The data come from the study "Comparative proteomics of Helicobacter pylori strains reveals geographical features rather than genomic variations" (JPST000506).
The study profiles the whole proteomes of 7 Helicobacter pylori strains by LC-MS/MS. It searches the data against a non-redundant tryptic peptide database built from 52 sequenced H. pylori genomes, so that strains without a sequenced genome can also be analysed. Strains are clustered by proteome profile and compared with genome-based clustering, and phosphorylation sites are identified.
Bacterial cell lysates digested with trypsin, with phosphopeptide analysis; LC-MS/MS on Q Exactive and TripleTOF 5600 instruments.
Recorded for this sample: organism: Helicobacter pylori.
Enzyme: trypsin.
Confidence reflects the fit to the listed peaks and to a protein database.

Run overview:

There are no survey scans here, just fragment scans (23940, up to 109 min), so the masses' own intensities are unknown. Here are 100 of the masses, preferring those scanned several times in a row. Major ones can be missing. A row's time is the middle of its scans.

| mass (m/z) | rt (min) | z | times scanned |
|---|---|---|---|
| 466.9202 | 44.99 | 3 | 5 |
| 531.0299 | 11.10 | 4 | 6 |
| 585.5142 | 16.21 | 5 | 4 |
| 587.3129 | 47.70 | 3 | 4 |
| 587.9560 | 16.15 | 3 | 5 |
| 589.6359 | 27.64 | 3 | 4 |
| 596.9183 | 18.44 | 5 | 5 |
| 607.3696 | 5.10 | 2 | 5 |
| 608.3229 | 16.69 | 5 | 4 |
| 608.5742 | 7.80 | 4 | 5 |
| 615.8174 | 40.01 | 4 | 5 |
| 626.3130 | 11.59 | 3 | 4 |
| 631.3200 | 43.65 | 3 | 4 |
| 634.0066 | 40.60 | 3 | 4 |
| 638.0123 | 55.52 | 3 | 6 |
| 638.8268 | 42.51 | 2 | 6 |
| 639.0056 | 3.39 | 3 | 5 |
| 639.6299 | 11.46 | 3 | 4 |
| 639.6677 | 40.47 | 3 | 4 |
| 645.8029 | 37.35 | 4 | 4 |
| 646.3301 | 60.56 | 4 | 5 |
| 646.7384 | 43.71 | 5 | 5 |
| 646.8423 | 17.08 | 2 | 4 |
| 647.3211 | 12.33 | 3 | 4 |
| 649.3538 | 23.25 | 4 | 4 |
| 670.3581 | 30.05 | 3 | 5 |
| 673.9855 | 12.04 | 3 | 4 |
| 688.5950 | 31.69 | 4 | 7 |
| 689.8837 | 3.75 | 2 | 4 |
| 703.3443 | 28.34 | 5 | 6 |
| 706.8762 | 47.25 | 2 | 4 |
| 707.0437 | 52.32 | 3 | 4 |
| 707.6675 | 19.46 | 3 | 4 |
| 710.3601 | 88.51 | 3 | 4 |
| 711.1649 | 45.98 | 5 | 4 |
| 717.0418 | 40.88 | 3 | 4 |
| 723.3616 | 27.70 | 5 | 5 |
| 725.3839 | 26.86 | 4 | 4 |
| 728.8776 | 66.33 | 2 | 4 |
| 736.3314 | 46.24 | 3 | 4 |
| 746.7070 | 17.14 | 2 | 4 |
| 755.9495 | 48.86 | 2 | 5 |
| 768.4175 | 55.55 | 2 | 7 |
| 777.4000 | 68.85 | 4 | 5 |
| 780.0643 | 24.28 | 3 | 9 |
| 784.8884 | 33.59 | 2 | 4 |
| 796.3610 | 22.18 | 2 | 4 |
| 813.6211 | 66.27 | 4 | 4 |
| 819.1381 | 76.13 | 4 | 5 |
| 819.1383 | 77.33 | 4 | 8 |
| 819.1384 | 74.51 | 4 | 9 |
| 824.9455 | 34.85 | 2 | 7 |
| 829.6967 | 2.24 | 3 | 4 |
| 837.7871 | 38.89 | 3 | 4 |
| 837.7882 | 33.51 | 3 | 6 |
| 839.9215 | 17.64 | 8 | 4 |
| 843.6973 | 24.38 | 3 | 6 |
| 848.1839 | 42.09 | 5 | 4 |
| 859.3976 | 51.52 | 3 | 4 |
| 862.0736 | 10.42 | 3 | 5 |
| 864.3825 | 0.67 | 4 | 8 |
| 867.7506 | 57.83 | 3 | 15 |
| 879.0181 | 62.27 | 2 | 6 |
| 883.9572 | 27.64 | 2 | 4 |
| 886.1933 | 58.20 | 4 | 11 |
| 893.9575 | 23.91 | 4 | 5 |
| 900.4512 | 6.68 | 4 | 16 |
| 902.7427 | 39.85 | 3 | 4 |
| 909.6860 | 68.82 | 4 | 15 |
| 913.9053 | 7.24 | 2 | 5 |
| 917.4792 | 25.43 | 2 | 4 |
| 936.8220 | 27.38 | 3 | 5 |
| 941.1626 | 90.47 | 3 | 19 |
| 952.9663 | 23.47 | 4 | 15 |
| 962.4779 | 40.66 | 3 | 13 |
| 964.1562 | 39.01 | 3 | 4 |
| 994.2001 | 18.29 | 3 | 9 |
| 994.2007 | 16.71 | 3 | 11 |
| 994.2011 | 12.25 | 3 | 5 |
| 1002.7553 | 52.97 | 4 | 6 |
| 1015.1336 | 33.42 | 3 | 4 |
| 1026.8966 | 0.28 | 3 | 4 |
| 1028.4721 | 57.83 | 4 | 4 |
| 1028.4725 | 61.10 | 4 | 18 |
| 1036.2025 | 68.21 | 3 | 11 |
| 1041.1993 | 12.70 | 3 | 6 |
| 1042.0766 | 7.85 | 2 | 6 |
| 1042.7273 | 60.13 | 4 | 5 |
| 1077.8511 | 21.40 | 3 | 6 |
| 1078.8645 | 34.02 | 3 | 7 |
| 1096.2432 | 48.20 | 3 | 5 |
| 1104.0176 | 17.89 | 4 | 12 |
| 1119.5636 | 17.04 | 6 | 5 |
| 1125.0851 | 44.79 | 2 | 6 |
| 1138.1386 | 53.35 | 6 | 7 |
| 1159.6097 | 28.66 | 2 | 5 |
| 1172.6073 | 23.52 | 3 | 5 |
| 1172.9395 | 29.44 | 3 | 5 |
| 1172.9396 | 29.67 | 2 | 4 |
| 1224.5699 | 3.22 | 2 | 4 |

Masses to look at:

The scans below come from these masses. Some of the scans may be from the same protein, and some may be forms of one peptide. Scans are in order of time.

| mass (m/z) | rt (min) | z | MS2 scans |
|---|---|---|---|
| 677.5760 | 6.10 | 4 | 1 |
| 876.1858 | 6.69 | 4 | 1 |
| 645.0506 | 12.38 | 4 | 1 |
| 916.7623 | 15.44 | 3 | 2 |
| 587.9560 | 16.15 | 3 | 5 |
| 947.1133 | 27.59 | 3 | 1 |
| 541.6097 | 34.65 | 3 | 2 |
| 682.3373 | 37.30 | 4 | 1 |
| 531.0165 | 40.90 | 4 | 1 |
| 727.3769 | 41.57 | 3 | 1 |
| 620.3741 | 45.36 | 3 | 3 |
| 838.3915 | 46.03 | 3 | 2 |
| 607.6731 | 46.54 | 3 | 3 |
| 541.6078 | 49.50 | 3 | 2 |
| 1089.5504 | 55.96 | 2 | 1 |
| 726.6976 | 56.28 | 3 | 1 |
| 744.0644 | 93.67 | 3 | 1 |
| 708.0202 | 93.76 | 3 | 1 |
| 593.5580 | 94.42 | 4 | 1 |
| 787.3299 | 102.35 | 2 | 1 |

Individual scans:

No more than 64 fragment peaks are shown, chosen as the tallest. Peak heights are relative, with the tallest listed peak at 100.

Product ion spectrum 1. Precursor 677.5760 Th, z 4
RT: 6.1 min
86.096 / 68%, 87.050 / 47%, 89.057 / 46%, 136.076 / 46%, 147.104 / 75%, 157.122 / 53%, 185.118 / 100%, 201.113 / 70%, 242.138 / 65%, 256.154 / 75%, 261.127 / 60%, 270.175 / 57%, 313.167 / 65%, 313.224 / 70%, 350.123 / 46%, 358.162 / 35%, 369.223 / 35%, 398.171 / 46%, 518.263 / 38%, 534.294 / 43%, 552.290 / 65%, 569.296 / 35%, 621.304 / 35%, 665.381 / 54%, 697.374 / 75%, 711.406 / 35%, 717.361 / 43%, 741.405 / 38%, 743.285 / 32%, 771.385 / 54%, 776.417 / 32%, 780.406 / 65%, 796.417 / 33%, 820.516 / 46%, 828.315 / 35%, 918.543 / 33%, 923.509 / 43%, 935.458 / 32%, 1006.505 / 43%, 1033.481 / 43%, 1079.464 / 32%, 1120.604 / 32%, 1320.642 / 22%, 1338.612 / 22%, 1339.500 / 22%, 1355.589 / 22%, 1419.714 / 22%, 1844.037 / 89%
Peptide candidates:
1. LAALGVVDSEIM[+15.9949]HEFNANDLEYLK (0.60)
2. something else (0.40)
Marked peaks:
- 86.096: L/I immonium
- 552.290: y4
- 780.406: y6
- 665.381: y5
- 136.076: Y immonium
- 534.294: y4-H2O
- 1033.481: y17-H2O++
- 1338.612: y11-NH3

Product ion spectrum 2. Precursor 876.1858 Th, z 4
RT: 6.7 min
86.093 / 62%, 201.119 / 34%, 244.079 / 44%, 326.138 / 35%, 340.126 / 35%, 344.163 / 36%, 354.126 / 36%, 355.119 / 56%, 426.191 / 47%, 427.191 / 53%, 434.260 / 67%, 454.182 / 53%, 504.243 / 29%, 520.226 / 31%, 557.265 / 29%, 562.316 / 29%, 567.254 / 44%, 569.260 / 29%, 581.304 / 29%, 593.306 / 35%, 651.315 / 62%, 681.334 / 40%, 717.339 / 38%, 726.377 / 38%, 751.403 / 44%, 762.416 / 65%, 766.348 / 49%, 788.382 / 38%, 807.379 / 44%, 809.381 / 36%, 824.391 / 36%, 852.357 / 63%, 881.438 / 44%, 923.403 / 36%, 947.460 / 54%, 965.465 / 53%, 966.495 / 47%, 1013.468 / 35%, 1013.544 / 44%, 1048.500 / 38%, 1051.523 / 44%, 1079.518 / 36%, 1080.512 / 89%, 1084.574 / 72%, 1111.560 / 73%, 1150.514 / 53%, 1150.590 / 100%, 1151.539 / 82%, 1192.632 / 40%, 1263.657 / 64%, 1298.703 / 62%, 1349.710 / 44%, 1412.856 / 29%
Peptide candidates:
1. GVEN[+0.9840]IHNSINALQQDVQDNLTIANHSLQVSTK (0.50)
2. GVENIHN[+0.9840]SINALQQDVQDNLTIANHSLQVSTK (0.30)
3. something else (0.20)
The fragments leave the site open.
Marked peaks (best match):
- 1111.560: y20-NH3++
- 1084.574: y10
- 434.260: y4
- 762.416: y7
- 1263.657: b12
- 852.357: b8
- 1298.703: y12
- 651.315: b6
- 947.460: b9-H2O
- 965.465: b9
- 1150.514: b11
- 1013.544: y9
- 567.254: b11-NH3++
- 751.403: b14-H2O++
- 1051.523: a10
- 809.381: b15-NH3++
- 824.391: a8
- 1079.518: b10
- 562.316: y5

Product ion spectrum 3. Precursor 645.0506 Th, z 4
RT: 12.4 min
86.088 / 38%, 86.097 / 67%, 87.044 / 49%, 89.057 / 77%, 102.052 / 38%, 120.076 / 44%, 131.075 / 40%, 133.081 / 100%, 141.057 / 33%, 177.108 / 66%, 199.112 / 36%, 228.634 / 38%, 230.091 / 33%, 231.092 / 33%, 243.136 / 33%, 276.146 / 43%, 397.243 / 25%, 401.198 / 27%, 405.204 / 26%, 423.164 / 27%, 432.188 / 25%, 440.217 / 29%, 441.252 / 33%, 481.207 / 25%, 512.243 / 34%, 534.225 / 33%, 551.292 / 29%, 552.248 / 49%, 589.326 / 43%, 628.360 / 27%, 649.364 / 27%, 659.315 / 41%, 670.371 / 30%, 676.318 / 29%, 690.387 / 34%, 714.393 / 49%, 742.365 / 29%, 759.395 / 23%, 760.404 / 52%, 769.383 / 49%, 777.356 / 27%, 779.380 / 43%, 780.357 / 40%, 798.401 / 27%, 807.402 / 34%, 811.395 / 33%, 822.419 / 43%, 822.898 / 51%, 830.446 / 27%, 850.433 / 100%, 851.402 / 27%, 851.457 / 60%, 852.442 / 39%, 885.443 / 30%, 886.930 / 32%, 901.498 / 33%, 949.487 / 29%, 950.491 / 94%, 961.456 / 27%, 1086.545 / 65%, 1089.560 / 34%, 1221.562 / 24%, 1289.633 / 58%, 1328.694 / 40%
Peptide candidates:
1. [+57.0215]-TNKPC[+57.0215]FESEVLEHVANLFEEK (0.55)
2. TNK[+57.0215]PC[+57.0215]FESEVLEHVANLFEEK (0.15)
3. something else (0.30)
The fragments leave the site open.
Marked peaks (best match):
- 850.433: y7
- 86.097: L/I immonium
- 1086.545: y9
- 552.248: y4
- 714.393: y12++
- 276.146: y2
- 779.380: y6
- 822.419: y14++
- 1328.694: y11
- 131.075: a1
- 102.052: E immonium
- 886.930: y15++
- 949.487: y8
- 401.198: b3
- 405.204: y3

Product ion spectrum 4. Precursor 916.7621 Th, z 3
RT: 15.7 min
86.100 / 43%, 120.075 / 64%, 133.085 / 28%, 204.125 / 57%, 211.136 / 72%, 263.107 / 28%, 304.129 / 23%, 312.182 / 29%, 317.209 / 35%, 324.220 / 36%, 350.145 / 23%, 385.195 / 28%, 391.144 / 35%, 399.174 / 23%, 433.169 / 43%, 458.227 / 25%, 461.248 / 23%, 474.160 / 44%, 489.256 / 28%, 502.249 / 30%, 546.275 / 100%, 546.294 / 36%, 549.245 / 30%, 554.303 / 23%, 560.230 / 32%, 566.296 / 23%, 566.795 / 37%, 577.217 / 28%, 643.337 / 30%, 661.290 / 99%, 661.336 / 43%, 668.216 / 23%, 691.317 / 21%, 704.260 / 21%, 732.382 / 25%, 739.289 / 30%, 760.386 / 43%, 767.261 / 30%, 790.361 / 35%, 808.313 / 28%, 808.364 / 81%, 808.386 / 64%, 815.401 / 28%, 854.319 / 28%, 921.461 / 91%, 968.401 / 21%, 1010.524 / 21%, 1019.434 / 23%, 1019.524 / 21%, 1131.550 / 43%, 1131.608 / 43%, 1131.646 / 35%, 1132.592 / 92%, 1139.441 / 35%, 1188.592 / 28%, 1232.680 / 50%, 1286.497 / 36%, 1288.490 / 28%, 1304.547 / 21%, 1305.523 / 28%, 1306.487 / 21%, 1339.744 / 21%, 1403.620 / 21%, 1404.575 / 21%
Peptide candidates:
1. ASGEYC[+57.0215]VSTDSFVITPLIFN[+0.9840]GGDIGK (0.90)
Marked peaks:
- 921.461: y9
- 808.386: y8
- 1232.680: y12
- 661.336: y7
- 1131.608: y11
- 546.294: y6
- 1286.497: b12-H2O
- 317.209: y3
- 391.144: internal STDS
- 790.361: y8-H2O
- 1139.441: b11-H2O
- 854.319: b8
- 489.256: y5
- 566.296: y11++
- 461.248: y9++
- 668.216: b6
- 1304.547: b12
- 1403.620: b13

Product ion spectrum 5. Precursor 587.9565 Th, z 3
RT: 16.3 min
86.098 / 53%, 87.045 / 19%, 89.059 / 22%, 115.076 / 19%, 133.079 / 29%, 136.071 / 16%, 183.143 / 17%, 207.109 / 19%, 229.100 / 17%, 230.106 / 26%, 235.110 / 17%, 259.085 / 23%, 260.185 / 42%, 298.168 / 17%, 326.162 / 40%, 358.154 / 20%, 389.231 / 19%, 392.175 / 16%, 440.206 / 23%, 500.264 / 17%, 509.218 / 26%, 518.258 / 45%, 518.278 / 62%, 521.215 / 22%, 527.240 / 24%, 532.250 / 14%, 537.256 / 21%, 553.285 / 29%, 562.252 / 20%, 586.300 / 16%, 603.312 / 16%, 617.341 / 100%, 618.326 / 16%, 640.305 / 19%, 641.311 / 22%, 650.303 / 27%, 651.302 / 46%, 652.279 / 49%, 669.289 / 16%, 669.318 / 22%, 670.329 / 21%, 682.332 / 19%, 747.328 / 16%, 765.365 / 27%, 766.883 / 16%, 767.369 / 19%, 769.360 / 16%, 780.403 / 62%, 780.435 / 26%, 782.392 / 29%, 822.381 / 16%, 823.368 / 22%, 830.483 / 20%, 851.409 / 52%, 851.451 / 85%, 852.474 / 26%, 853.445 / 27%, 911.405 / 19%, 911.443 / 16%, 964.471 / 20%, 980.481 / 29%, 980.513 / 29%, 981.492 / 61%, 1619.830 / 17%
Peptide candidates:
1. AASPIDNIEAYVEEIK (0.99)
Marked peaks:
- 617.341: y5
- 851.451: y7
- 518.278: y4
- 780.403: y6
- 86.098: L/I immonium
- 652.279: b7-NH3
- 651.302: b7-H2O
- 260.185: y2
- 326.162: internal PID
- 980.481: y8
- 782.392: b8
- 553.285: internal PIDNI
- 765.365: b8-NH3
- 230.106: b3
- 259.085: internal EE
- 440.206: internal PIDN
- 521.215: internal YVEE
- 641.311: a7
- 669.318: b7
- 537.256: b6-H2O
- 358.154: internal VEE
- 964.471: b10-H2O
- 389.231: y3
- 682.332: internal PIDNIE
- 298.168: internal SPI
- 500.264: y4-H2O
- 1619.830: y14
- 392.175: internal YVE
- 911.443: b9
- 766.883: y13++

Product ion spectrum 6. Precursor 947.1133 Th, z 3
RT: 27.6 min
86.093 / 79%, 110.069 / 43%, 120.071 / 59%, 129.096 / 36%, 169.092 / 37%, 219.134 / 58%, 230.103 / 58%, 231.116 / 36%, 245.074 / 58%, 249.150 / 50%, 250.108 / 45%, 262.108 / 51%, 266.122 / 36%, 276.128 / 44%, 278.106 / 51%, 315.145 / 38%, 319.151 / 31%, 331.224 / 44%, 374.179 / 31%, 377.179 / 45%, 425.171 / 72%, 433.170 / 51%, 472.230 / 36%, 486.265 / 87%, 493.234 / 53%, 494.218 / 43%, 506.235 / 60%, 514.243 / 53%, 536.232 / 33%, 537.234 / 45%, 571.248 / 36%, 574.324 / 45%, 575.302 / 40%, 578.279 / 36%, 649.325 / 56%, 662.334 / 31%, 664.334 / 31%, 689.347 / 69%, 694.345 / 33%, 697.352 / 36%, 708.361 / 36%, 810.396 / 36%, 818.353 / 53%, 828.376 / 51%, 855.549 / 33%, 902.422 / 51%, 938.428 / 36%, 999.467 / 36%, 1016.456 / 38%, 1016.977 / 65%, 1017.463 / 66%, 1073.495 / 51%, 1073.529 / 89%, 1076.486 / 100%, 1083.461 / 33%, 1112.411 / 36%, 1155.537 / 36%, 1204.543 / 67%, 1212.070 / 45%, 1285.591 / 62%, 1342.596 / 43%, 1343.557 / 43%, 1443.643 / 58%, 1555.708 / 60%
Peptide candidates:
1. VGIFNYITQFVN[+0.9840]THQEEEDENALK (0.50)
2. VGIFNYITQFVNTHQ[+0.9840]EEEDENALK (0.15)
3. VGIFNYITQFVNTHQEEEDENALK via the M+1 peak (0.10)
4. VGIFNYITQ[+0.9840]FVNTHQEEEDENALK (0.10)
5. something else (0.15)
Marked peaks (best match):
- 1076.486: y9
- 689.347: y6
- 1204.543: y10
- 1017.463: y17++ isotope
- 1016.977: y17++
- 1285.591: y21++
- 902.422: y15++
- 1073.495: y18++
- 377.179: internal TQF
- 574.324: y5
- 1212.070: y20++
- 331.224: y3
- 110.069: H immonium
- 938.428: b16-NH3++
- 694.345: b6

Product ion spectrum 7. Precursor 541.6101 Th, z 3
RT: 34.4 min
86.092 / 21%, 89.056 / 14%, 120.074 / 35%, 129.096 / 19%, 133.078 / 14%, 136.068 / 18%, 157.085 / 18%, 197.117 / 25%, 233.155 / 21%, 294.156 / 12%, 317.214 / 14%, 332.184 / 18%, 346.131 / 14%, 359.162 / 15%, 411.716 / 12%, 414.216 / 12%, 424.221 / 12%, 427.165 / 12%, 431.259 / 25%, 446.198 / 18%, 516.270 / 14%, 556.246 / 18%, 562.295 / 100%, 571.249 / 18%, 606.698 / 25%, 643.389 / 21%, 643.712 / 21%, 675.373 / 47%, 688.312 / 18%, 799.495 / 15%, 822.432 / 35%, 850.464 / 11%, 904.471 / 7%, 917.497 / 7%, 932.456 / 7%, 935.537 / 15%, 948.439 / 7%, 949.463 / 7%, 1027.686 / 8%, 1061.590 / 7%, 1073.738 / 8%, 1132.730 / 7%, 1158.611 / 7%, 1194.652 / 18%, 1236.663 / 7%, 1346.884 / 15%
Peptide candidates: unidentified

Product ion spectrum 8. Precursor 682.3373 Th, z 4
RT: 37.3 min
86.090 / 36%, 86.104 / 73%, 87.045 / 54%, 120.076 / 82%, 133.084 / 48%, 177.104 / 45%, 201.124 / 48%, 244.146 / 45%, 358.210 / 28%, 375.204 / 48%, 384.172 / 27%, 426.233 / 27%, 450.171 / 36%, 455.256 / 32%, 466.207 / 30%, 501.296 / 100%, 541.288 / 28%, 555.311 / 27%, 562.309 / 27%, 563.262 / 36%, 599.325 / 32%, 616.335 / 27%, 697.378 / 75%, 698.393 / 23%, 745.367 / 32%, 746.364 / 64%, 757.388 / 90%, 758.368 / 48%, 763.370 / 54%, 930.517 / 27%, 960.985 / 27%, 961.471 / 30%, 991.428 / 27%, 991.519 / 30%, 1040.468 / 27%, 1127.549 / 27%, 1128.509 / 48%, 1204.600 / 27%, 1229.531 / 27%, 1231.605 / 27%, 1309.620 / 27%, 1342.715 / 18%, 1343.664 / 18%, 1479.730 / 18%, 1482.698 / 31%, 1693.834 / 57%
Peptide candidates:
1. GSSSFLNLNILTHLTHN[+0.9840]MEDVLNR (0.75)
2. something else (0.25)
Marked peaks:
- 501.296: y4
- 1693.834: y14
- 375.204: internal FLN
- 1128.509: y9
- 455.256: internal LNLN
- 599.325: y5-NH3
- 745.367: y6
- 466.207: b5
- 961.471: y16++ isotope
- 991.519: b18++
- 1204.600: y20++
- 616.335: y5
- 960.985: y16++
- 991.428: y8
- 1229.531: y10
- 1479.730: y12

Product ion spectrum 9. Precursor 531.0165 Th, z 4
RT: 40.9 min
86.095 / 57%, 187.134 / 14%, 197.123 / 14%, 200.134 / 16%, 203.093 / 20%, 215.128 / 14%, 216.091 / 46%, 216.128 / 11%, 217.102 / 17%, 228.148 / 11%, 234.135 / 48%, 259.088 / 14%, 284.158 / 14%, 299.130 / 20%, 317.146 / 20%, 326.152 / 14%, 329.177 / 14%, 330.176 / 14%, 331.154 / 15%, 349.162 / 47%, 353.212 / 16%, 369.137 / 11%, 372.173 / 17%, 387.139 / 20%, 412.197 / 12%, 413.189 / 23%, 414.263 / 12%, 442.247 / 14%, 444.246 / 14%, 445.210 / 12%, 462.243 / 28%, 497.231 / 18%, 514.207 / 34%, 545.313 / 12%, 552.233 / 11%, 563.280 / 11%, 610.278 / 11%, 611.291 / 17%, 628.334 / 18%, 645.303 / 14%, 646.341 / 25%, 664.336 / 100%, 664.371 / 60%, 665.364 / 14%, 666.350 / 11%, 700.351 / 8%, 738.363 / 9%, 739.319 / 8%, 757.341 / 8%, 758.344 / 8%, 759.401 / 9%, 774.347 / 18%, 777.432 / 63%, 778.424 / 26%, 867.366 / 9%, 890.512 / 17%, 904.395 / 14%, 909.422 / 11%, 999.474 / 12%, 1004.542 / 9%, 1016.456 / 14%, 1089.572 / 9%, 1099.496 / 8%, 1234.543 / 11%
Peptide candidates:
1. NTTQSLEEITNIITTIDSK (0.99)
Marked peaks:
- 664.336: y6
- 777.432: y7
- 86.095: L/I immonium
- 234.135: y2
- 349.162: y3
- 216.091: b2
- 514.207: b5-H2O
- 462.243: y4
- 778.424: y7 isotope
- 646.341: y6-H2O
- 299.130: b3-H2O
- 317.146: b3
- 774.347: b7
- 372.173: internal LEE
- 890.512: y8
- 331.154: y3-H2O
- 665.364: y12-H2O++
- 259.088: internal EE
- 329.177: internal QSL
- 444.246: y4-H2O
- 645.303: b6
- 1016.456: b9
- 445.210: b4
- 999.474: b9-NH3
- 216.128: y2-H2O
- 563.280: y5
- 759.401: y7-H2O
- 1004.542: y9
- 1099.496: b10-H2O
- 757.341: b7-NH3

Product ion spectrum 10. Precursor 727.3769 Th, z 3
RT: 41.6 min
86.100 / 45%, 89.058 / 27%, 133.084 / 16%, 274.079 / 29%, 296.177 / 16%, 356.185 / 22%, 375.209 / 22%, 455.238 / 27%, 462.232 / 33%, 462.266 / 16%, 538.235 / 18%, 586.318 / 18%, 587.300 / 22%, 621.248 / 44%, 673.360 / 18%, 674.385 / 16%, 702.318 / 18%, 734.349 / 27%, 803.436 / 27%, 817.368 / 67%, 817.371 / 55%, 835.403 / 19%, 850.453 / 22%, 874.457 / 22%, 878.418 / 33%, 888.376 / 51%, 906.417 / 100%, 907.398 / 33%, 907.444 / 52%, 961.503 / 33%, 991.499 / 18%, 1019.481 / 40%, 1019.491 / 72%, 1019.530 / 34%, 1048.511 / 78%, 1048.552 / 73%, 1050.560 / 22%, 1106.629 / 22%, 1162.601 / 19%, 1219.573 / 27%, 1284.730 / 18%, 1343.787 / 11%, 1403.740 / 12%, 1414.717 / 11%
Peptide candidates:
1. [+57.0215]-RYDELTALLSSAEVISDIK (0.55)
2. RYDE[+57.0215]LTALLSSAEVISDIK (0.10)
3. RYD[+57.0215]ELTALLSSAEVISDIK (0.05)
4. something else (0.30)
The fragments leave the site open.
Marked peaks (best match):
- 906.417: b7
- 1048.552: y10
- 817.371: b6-H2O
- 888.376: b7-H2O
- 621.248: b4
- 1019.530: b8
- 878.418: a7
- 961.503: y9
- 734.349: b5
- 803.436: y7
- 1219.573: b10
- 375.209: y3
- 874.457: y8
- 835.403: b6
- 673.360: y13++
- 991.499: a8
- 462.266: y4
- 674.385: y6

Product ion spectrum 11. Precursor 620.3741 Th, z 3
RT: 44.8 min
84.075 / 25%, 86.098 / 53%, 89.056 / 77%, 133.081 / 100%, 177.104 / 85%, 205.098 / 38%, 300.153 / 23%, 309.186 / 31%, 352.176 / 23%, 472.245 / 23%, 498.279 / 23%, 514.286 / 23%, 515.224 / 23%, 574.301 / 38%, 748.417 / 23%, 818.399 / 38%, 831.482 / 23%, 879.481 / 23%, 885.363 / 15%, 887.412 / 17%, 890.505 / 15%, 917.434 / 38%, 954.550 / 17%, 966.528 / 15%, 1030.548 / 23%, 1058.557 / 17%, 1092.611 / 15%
Peptide candidates: no reliable match

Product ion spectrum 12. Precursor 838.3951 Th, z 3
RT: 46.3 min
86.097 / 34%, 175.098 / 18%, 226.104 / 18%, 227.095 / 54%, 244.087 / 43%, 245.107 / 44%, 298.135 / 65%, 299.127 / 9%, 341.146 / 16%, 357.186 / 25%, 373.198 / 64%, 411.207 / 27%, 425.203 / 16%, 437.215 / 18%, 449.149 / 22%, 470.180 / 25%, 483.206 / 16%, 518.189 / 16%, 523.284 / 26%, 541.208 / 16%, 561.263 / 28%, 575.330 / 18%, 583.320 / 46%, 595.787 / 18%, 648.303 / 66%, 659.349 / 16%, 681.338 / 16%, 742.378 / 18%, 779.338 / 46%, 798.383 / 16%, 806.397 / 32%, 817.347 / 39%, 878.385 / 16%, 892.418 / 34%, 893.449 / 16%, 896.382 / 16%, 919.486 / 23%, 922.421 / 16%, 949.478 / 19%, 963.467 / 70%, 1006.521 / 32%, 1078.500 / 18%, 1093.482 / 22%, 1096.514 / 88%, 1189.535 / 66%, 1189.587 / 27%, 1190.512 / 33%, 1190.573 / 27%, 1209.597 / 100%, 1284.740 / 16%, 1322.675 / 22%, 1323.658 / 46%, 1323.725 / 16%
Peptide candidates:
1. KVLC[+57.0215]DFDAFLLPEALMSGMPEK via the M+2 peak (0.99)
Marked peaks:
- 1209.597: b10
- 1096.514: b9
- 963.467: y9
- 648.303: y6
- 1189.535: y11
- 298.135: internal PEA
- 373.198: y3
- 1323.658: b11 isotope
- 779.338: y7
- 86.097: L/I immonium
- 892.418: y8
- 561.263: y5
- 1322.675: b11
- 949.478: b8
- 1078.500: b9-H2O
- 878.385: b7

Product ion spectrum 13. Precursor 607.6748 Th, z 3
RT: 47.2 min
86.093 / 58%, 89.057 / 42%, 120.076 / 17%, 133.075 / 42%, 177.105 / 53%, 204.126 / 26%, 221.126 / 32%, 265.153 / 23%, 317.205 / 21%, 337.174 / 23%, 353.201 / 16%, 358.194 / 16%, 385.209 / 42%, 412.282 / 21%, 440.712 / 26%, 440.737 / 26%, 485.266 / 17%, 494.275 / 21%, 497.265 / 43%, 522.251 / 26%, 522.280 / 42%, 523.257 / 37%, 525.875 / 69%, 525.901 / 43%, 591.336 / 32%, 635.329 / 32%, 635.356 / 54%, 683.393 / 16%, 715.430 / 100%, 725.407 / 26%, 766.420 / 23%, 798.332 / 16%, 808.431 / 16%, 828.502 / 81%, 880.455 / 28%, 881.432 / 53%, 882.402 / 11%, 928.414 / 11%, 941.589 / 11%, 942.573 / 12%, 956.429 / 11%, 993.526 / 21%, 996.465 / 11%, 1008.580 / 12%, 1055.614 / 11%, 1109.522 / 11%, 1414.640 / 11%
Peptide candidates:
1. RLDHLMNLIGELVLGK (0.90)
Marked peaks:
- 715.430: y7
- 828.502: y8
- 635.356: b5
- 497.265: b8++
- 385.209: b3
- 522.280: b4
- 880.455: b7
- 204.126: y2
- 440.737: b7++
- 766.420: b6
- 993.526: b8
- 317.205: y3
- 494.275: a4
- 1055.614: y10
- 941.589: y9

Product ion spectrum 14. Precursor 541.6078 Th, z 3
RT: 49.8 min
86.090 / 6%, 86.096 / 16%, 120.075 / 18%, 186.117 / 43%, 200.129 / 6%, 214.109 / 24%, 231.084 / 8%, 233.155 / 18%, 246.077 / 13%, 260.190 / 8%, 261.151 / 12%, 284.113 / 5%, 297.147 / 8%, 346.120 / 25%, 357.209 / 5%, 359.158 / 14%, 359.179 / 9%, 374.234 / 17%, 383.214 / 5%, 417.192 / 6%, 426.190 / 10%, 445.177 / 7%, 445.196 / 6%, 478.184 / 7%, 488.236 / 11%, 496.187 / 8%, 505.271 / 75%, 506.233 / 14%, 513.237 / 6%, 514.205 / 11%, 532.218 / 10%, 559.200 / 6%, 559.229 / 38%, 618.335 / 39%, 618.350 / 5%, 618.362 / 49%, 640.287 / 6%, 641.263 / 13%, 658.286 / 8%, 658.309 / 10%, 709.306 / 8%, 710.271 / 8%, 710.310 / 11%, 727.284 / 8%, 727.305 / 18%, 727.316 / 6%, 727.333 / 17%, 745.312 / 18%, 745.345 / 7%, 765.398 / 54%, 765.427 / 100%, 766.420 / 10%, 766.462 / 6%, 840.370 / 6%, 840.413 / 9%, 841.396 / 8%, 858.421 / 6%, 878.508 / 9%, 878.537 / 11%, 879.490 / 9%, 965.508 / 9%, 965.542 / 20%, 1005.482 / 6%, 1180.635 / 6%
Peptide candidates:
1. C[+57.0215]VLGVELSFLDENK (0.55)
2. C[+57.0215]VLGVEISFLDENK (0.20)
3. something else (0.25)
Leucine and isoleucine cannot be told apart here.
Marked peaks (best match):
- 86.096: L/I immonium
- 261.151: y2
- 658.309: b6
- 840.413: b8-H2O
- 640.287: b6-H2O
- 858.421: b8
- 1005.482: b9

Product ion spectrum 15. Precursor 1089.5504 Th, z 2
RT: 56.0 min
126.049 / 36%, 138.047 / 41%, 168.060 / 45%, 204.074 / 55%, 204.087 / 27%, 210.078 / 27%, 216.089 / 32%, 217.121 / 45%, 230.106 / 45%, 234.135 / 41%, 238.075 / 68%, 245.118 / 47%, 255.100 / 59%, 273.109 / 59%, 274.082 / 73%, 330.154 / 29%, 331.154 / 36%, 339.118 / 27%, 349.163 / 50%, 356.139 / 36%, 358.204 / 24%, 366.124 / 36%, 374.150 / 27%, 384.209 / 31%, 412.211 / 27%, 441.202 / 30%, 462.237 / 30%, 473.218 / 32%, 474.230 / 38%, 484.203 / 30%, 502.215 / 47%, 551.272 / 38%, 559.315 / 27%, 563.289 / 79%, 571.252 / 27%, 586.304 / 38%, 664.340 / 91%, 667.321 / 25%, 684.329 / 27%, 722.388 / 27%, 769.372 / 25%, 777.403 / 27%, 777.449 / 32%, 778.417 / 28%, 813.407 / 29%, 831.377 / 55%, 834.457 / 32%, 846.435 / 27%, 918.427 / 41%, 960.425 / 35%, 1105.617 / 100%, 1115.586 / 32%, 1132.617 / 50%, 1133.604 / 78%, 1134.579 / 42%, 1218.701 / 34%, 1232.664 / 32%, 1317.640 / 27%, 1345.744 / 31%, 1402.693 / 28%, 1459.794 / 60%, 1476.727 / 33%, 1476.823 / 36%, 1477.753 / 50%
Relative to scan 9, this peptide measures about 57.05 Da heavier. The peaks in common include that scan's y2, y3, y4, y5, y6 and y7. Shifted by that mass: that scan's b7 to 831.377.
Peptide candidates:
1. [+57.0215]-NTTQSLEEITNIITTIDSK (0.75)
2. something else (0.25)
Marked peaks:
- 1105.617: y10
- 664.340: y6
- 563.289: y5
- 1459.794: y13-NH3
- 255.100: b2-H2O
- 273.109: b2
- 831.377: b7
- 349.163: y3
- 245.118: a2
- 502.215: b4
- 217.121: y2-NH3
- 234.135: y2
- 474.230: a4
- 331.154: y3-H2O
- 356.139: b3-H2O
- 1476.823: y13
- 960.425: b8
- 1218.701: y11
- 473.218: internal EEIT
- 777.449: y7
- 484.203: b4-H2O
- 462.237: y4
- 374.150: b3
- 571.252: b5-H2O
- 684.329: b6-H2O

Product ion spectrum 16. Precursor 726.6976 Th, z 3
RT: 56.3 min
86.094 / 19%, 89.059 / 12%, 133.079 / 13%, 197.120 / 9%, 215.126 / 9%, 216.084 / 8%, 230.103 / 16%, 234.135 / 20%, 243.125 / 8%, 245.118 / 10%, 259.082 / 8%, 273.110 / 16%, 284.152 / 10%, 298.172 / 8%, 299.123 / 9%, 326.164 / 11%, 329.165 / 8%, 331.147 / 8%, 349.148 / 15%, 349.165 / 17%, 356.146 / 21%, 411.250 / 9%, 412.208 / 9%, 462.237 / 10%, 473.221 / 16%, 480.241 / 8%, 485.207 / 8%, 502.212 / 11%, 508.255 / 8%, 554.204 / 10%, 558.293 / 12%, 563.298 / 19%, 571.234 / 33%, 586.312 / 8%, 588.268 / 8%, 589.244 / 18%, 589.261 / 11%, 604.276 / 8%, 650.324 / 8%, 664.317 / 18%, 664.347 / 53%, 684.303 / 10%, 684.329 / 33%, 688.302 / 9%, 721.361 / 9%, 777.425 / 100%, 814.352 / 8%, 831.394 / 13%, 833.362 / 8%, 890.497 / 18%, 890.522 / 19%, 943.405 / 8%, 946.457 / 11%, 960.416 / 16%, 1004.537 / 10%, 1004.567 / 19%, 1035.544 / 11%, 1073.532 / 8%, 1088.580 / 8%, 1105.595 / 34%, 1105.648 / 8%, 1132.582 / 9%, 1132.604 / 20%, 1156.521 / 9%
Against scan 9, the neutral mass is about 57.03 Da heavier. Shared peaks include that scan's y2, y3, y4, y6, y7 and y8. Moved by the same mass: scan 9's b7 to 831.394.
Peptide candidates:
1. [+57.0215]-NTTQSLEEITNIITTIDSK (0.70)
2. something else (0.30)
Marked peaks:
- 777.425: y7
- 664.347: y6
- 1105.595: y10
- 571.234: b5-H2O
- 684.329: b6-H2O
- 356.146: b3-H2O
- 234.135: y2
- 563.298: y5
- 890.522: y8
- 1004.567: y9
- 86.094: L/I immonium
- 349.165: y3
- 960.416: b8
- 273.110: b2
- 473.221: internal EEIT
- 831.394: b7
- 589.261: b5
- 502.212: b4
- 462.237: y4
- 245.118: a2
- 1156.521: b10-H2O
- 943.405: b8-NH3
- 485.207: b4-NH3
- 331.147: y3-H2O
- 814.352: b7-NH3
- 1073.532: b9
- 1088.580: y10-NH3

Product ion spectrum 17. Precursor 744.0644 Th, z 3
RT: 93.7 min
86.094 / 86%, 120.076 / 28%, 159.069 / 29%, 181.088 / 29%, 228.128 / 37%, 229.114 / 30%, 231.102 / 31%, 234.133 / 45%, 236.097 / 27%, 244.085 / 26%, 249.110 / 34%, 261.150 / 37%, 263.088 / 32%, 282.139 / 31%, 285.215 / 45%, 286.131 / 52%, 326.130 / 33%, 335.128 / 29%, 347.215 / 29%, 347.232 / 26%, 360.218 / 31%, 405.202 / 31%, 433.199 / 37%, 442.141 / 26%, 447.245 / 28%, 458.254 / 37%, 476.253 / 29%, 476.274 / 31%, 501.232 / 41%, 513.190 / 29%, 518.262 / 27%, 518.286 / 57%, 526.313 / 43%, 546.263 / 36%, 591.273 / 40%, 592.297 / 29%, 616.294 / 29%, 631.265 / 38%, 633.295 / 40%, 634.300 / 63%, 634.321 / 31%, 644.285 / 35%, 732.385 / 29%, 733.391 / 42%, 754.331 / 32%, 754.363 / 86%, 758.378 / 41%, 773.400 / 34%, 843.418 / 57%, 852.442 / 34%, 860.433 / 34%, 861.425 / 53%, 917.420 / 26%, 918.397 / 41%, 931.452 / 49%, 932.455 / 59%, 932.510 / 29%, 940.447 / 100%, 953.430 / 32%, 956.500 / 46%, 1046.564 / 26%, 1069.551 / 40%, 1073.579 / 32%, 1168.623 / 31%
Peptide candidates:
1. GIDFINIPTTLLAQVDASVGGK via the M+1 peak (0.85)
2. something else (0.15)
Marked peaks:
- 86.094: L/I immonium
- 634.300: y7 isotope
- 932.455: y10 isotope
- 518.286: y6
- 843.418: y9-NH3
- 861.425: y9 isotope
- 286.131: b3
- 931.452: y10
- 526.313: internal PTTLL
- 733.391: y8 isotope
- 633.295: y7
- 433.199: b4
- 261.150: y3
- 546.263: b5
- 852.442: b8-H2O
- 773.400: b7
- 860.433: y9
- 405.202: a4
- 360.218: y4
- 1168.623: b11-NH3
- 616.294: y7-NH3
- 732.385: y8
- 120.076: F immonium
- 447.245: y5

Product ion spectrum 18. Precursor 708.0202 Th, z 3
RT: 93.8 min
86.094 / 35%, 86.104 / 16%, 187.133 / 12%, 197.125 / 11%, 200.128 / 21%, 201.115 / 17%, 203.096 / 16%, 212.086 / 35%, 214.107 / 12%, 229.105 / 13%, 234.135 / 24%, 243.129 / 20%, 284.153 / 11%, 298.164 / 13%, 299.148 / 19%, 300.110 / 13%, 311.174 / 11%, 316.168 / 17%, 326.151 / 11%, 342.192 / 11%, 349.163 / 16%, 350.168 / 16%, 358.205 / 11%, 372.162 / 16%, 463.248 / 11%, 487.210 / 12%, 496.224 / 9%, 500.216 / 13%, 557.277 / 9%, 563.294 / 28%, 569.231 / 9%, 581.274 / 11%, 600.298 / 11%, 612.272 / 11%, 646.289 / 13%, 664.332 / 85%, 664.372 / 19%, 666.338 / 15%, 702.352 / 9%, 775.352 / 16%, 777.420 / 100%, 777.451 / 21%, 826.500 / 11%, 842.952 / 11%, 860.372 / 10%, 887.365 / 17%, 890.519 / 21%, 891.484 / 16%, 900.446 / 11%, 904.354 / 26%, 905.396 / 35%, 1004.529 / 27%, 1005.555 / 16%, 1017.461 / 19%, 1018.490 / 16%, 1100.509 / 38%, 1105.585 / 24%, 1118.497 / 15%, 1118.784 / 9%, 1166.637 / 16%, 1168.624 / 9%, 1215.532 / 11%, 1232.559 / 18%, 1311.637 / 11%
Compared with scan 9, this peptide measures about 1.00 Da heavier. The peaks in common include scan 9's y2, y3, y5, y6, y7, y8 and y9. Shifted by that mass: scan 9's b7 to 775.352, b9 to 1017.461.
Peptide candidates:
1. N[+0.9840]TTQSLEEITNIITTIDSK (0.85)
2. NTTQ[+0.9840]SLEEITNIITTIDSK (0.10)
The fragments leave the site open.
Marked peaks (best match):
- 777.420: y7
- 664.332: y6
- 1100.509: b10-H2O
- 86.094: L/I immonium
- 563.294: y5
- 1004.529: y9
- 904.354: b8
- 234.135: y2
- 1105.585: y10
- 890.519: y8
- 243.129: internal LE
- 1017.461: b9
- 1232.559: b11
- 887.365: b8-NH3
- 203.096: internal TT
- 349.163: y3
- 775.352: b7
- 1118.497: b10
- 646.289: b6
- 300.110: b3-H2O
- 1215.532: b11-NH3
- 702.352: p-NH3+++

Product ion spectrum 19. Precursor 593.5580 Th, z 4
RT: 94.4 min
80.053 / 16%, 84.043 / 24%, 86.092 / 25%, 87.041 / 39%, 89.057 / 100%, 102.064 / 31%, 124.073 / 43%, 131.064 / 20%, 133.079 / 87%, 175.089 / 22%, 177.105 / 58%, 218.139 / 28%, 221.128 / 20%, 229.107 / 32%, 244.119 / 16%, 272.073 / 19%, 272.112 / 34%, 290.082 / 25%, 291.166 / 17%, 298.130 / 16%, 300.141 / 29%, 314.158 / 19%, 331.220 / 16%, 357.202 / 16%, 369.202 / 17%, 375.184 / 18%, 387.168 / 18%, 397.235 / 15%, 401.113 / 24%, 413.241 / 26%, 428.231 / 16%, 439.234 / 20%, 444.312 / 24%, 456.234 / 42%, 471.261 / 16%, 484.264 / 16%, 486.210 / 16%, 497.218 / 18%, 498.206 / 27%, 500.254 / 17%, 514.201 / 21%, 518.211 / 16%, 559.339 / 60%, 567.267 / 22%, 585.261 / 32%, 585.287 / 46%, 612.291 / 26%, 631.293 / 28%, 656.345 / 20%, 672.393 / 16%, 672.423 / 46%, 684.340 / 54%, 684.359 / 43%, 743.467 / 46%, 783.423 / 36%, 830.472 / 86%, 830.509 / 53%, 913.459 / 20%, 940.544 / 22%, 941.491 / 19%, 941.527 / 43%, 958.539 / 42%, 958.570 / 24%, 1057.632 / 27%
Peptide candidates:
1. N[+0.9840]GVLAEVVESSDLVQSAIDLIAK (0.90)
Marked peaks:
- 559.339: y5
- 830.509: y8
- 672.423: y6
- 585.287: b6
- 743.467: y7
- 684.359: b7
- 941.527: y9-NH3
- 456.234: b5
- 958.539: y18++
- 783.423: b8
- 1057.632: y10
- 413.241: internal VLAE
- 444.312: y4
- 84.043: E-H2O immonium
- 958.570: y9
- 567.267: b6-H2O
- 940.544: y9-H2O
- 439.234: b5-NH3
- 471.261: y9-NH3++

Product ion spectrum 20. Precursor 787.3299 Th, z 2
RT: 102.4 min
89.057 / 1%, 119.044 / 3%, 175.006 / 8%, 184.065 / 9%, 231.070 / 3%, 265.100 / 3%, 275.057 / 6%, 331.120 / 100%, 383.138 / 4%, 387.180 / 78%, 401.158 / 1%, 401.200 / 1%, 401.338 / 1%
Peptide candidates: unknown

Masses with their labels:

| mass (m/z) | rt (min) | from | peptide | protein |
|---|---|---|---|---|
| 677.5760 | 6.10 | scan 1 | LAALGVVDSEIM[+15.9949]HEFNANDLEYLK (uncertain) | a variant or close relative of ileS, if the peptide is right |
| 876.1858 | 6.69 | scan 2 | GVEN[+0.9840]IHNSINALQQDVQDNLTIANHSLQVSTK (only a guess) | Methyl-accepting chemotaxis protein (TlpA) (A0A6F8EBP9), if the peptide is right |
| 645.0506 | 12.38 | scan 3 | [+57.0215]-TNKPC[+57.0215]FESEVLEHVANLFEEK (uncertain) | a variant or close relative of ileS, if the peptide is right |
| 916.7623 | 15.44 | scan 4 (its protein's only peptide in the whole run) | ASGEYC[+57.0215]VSTDSFVITPLIFN[+0.9840]GGDIGK | hypE (rests on one peptide) |
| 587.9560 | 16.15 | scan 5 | AASPIDNIEAYVEEIK | Replicative DNA helicase (A0A6F8EFF1) |
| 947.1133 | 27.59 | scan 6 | VGIFNYITQFVN[+0.9840]THQEEEDENALK (modification uncertain) | a variant or close relative of L-glutamate gamma-semialdehyde dehydrogenase (A0A7K1NZN3) |
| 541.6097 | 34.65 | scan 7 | not assigned | - |
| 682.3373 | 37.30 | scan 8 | GSSSFLNLNILTHLTHN[+0.9840]MEDVLNR (uncertain) | cheAY, if the peptide is right |
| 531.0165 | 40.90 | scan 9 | NTTQSLEEITNIITTIDSK | Methyl-accepting chemotaxis protein (TlpA) (A0A6F8EBP9) |
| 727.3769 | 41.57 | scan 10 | [+57.0215]-RYDELTALLSSAEVISDIK (uncertain) | a variant or close relative of prfA, if the peptide is right |
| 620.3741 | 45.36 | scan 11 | not assigned | - |
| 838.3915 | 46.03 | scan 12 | KVLC[+57.0215]DFDAFLLPEALMSGMPEK via the M+2 peak | Uncharacterized protein (A0A1Q9J8H5) |
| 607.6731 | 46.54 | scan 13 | RLDHLMNLIGELVLGK | cheAY |
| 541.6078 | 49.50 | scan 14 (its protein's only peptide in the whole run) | C[+57.0215]VLGVELSFLDENK (uncertain) | Heme chaperone HemW (A0AAN1JYY6), if the peptide is right (rests on one peptide) |
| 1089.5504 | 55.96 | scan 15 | [+57.0215]-NTTQSLEEITNIITTIDSK (uncertain) | Methyl-accepting chemotaxis protein (TlpA) (A0A6F8EBP9), if the peptide is right |
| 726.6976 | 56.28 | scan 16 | [+57.0215]-NTTQSLEEITNIITTIDSK (uncertain) | Methyl-accepting chemotaxis protein (TlpA) (A0A6F8EBP9), if the peptide is right |
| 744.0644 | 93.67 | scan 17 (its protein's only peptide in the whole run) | GIDFINIPTTLLAQVDASVGGK via the M+1 peak | aroB (rests on one peptide) |
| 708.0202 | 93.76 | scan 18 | N[+0.9840]TTQSLEEITNIITTIDSK (site uncertain) | Methyl-accepting chemotaxis protein (TlpA) (A0A6F8EBP9) |
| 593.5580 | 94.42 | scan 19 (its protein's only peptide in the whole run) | N[+0.9840]GVLAEVVESSDLVQSAIDLIAK | a variant or close relative of HP_1037 (rests on one peptide) |
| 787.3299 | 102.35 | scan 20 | not assigned | - |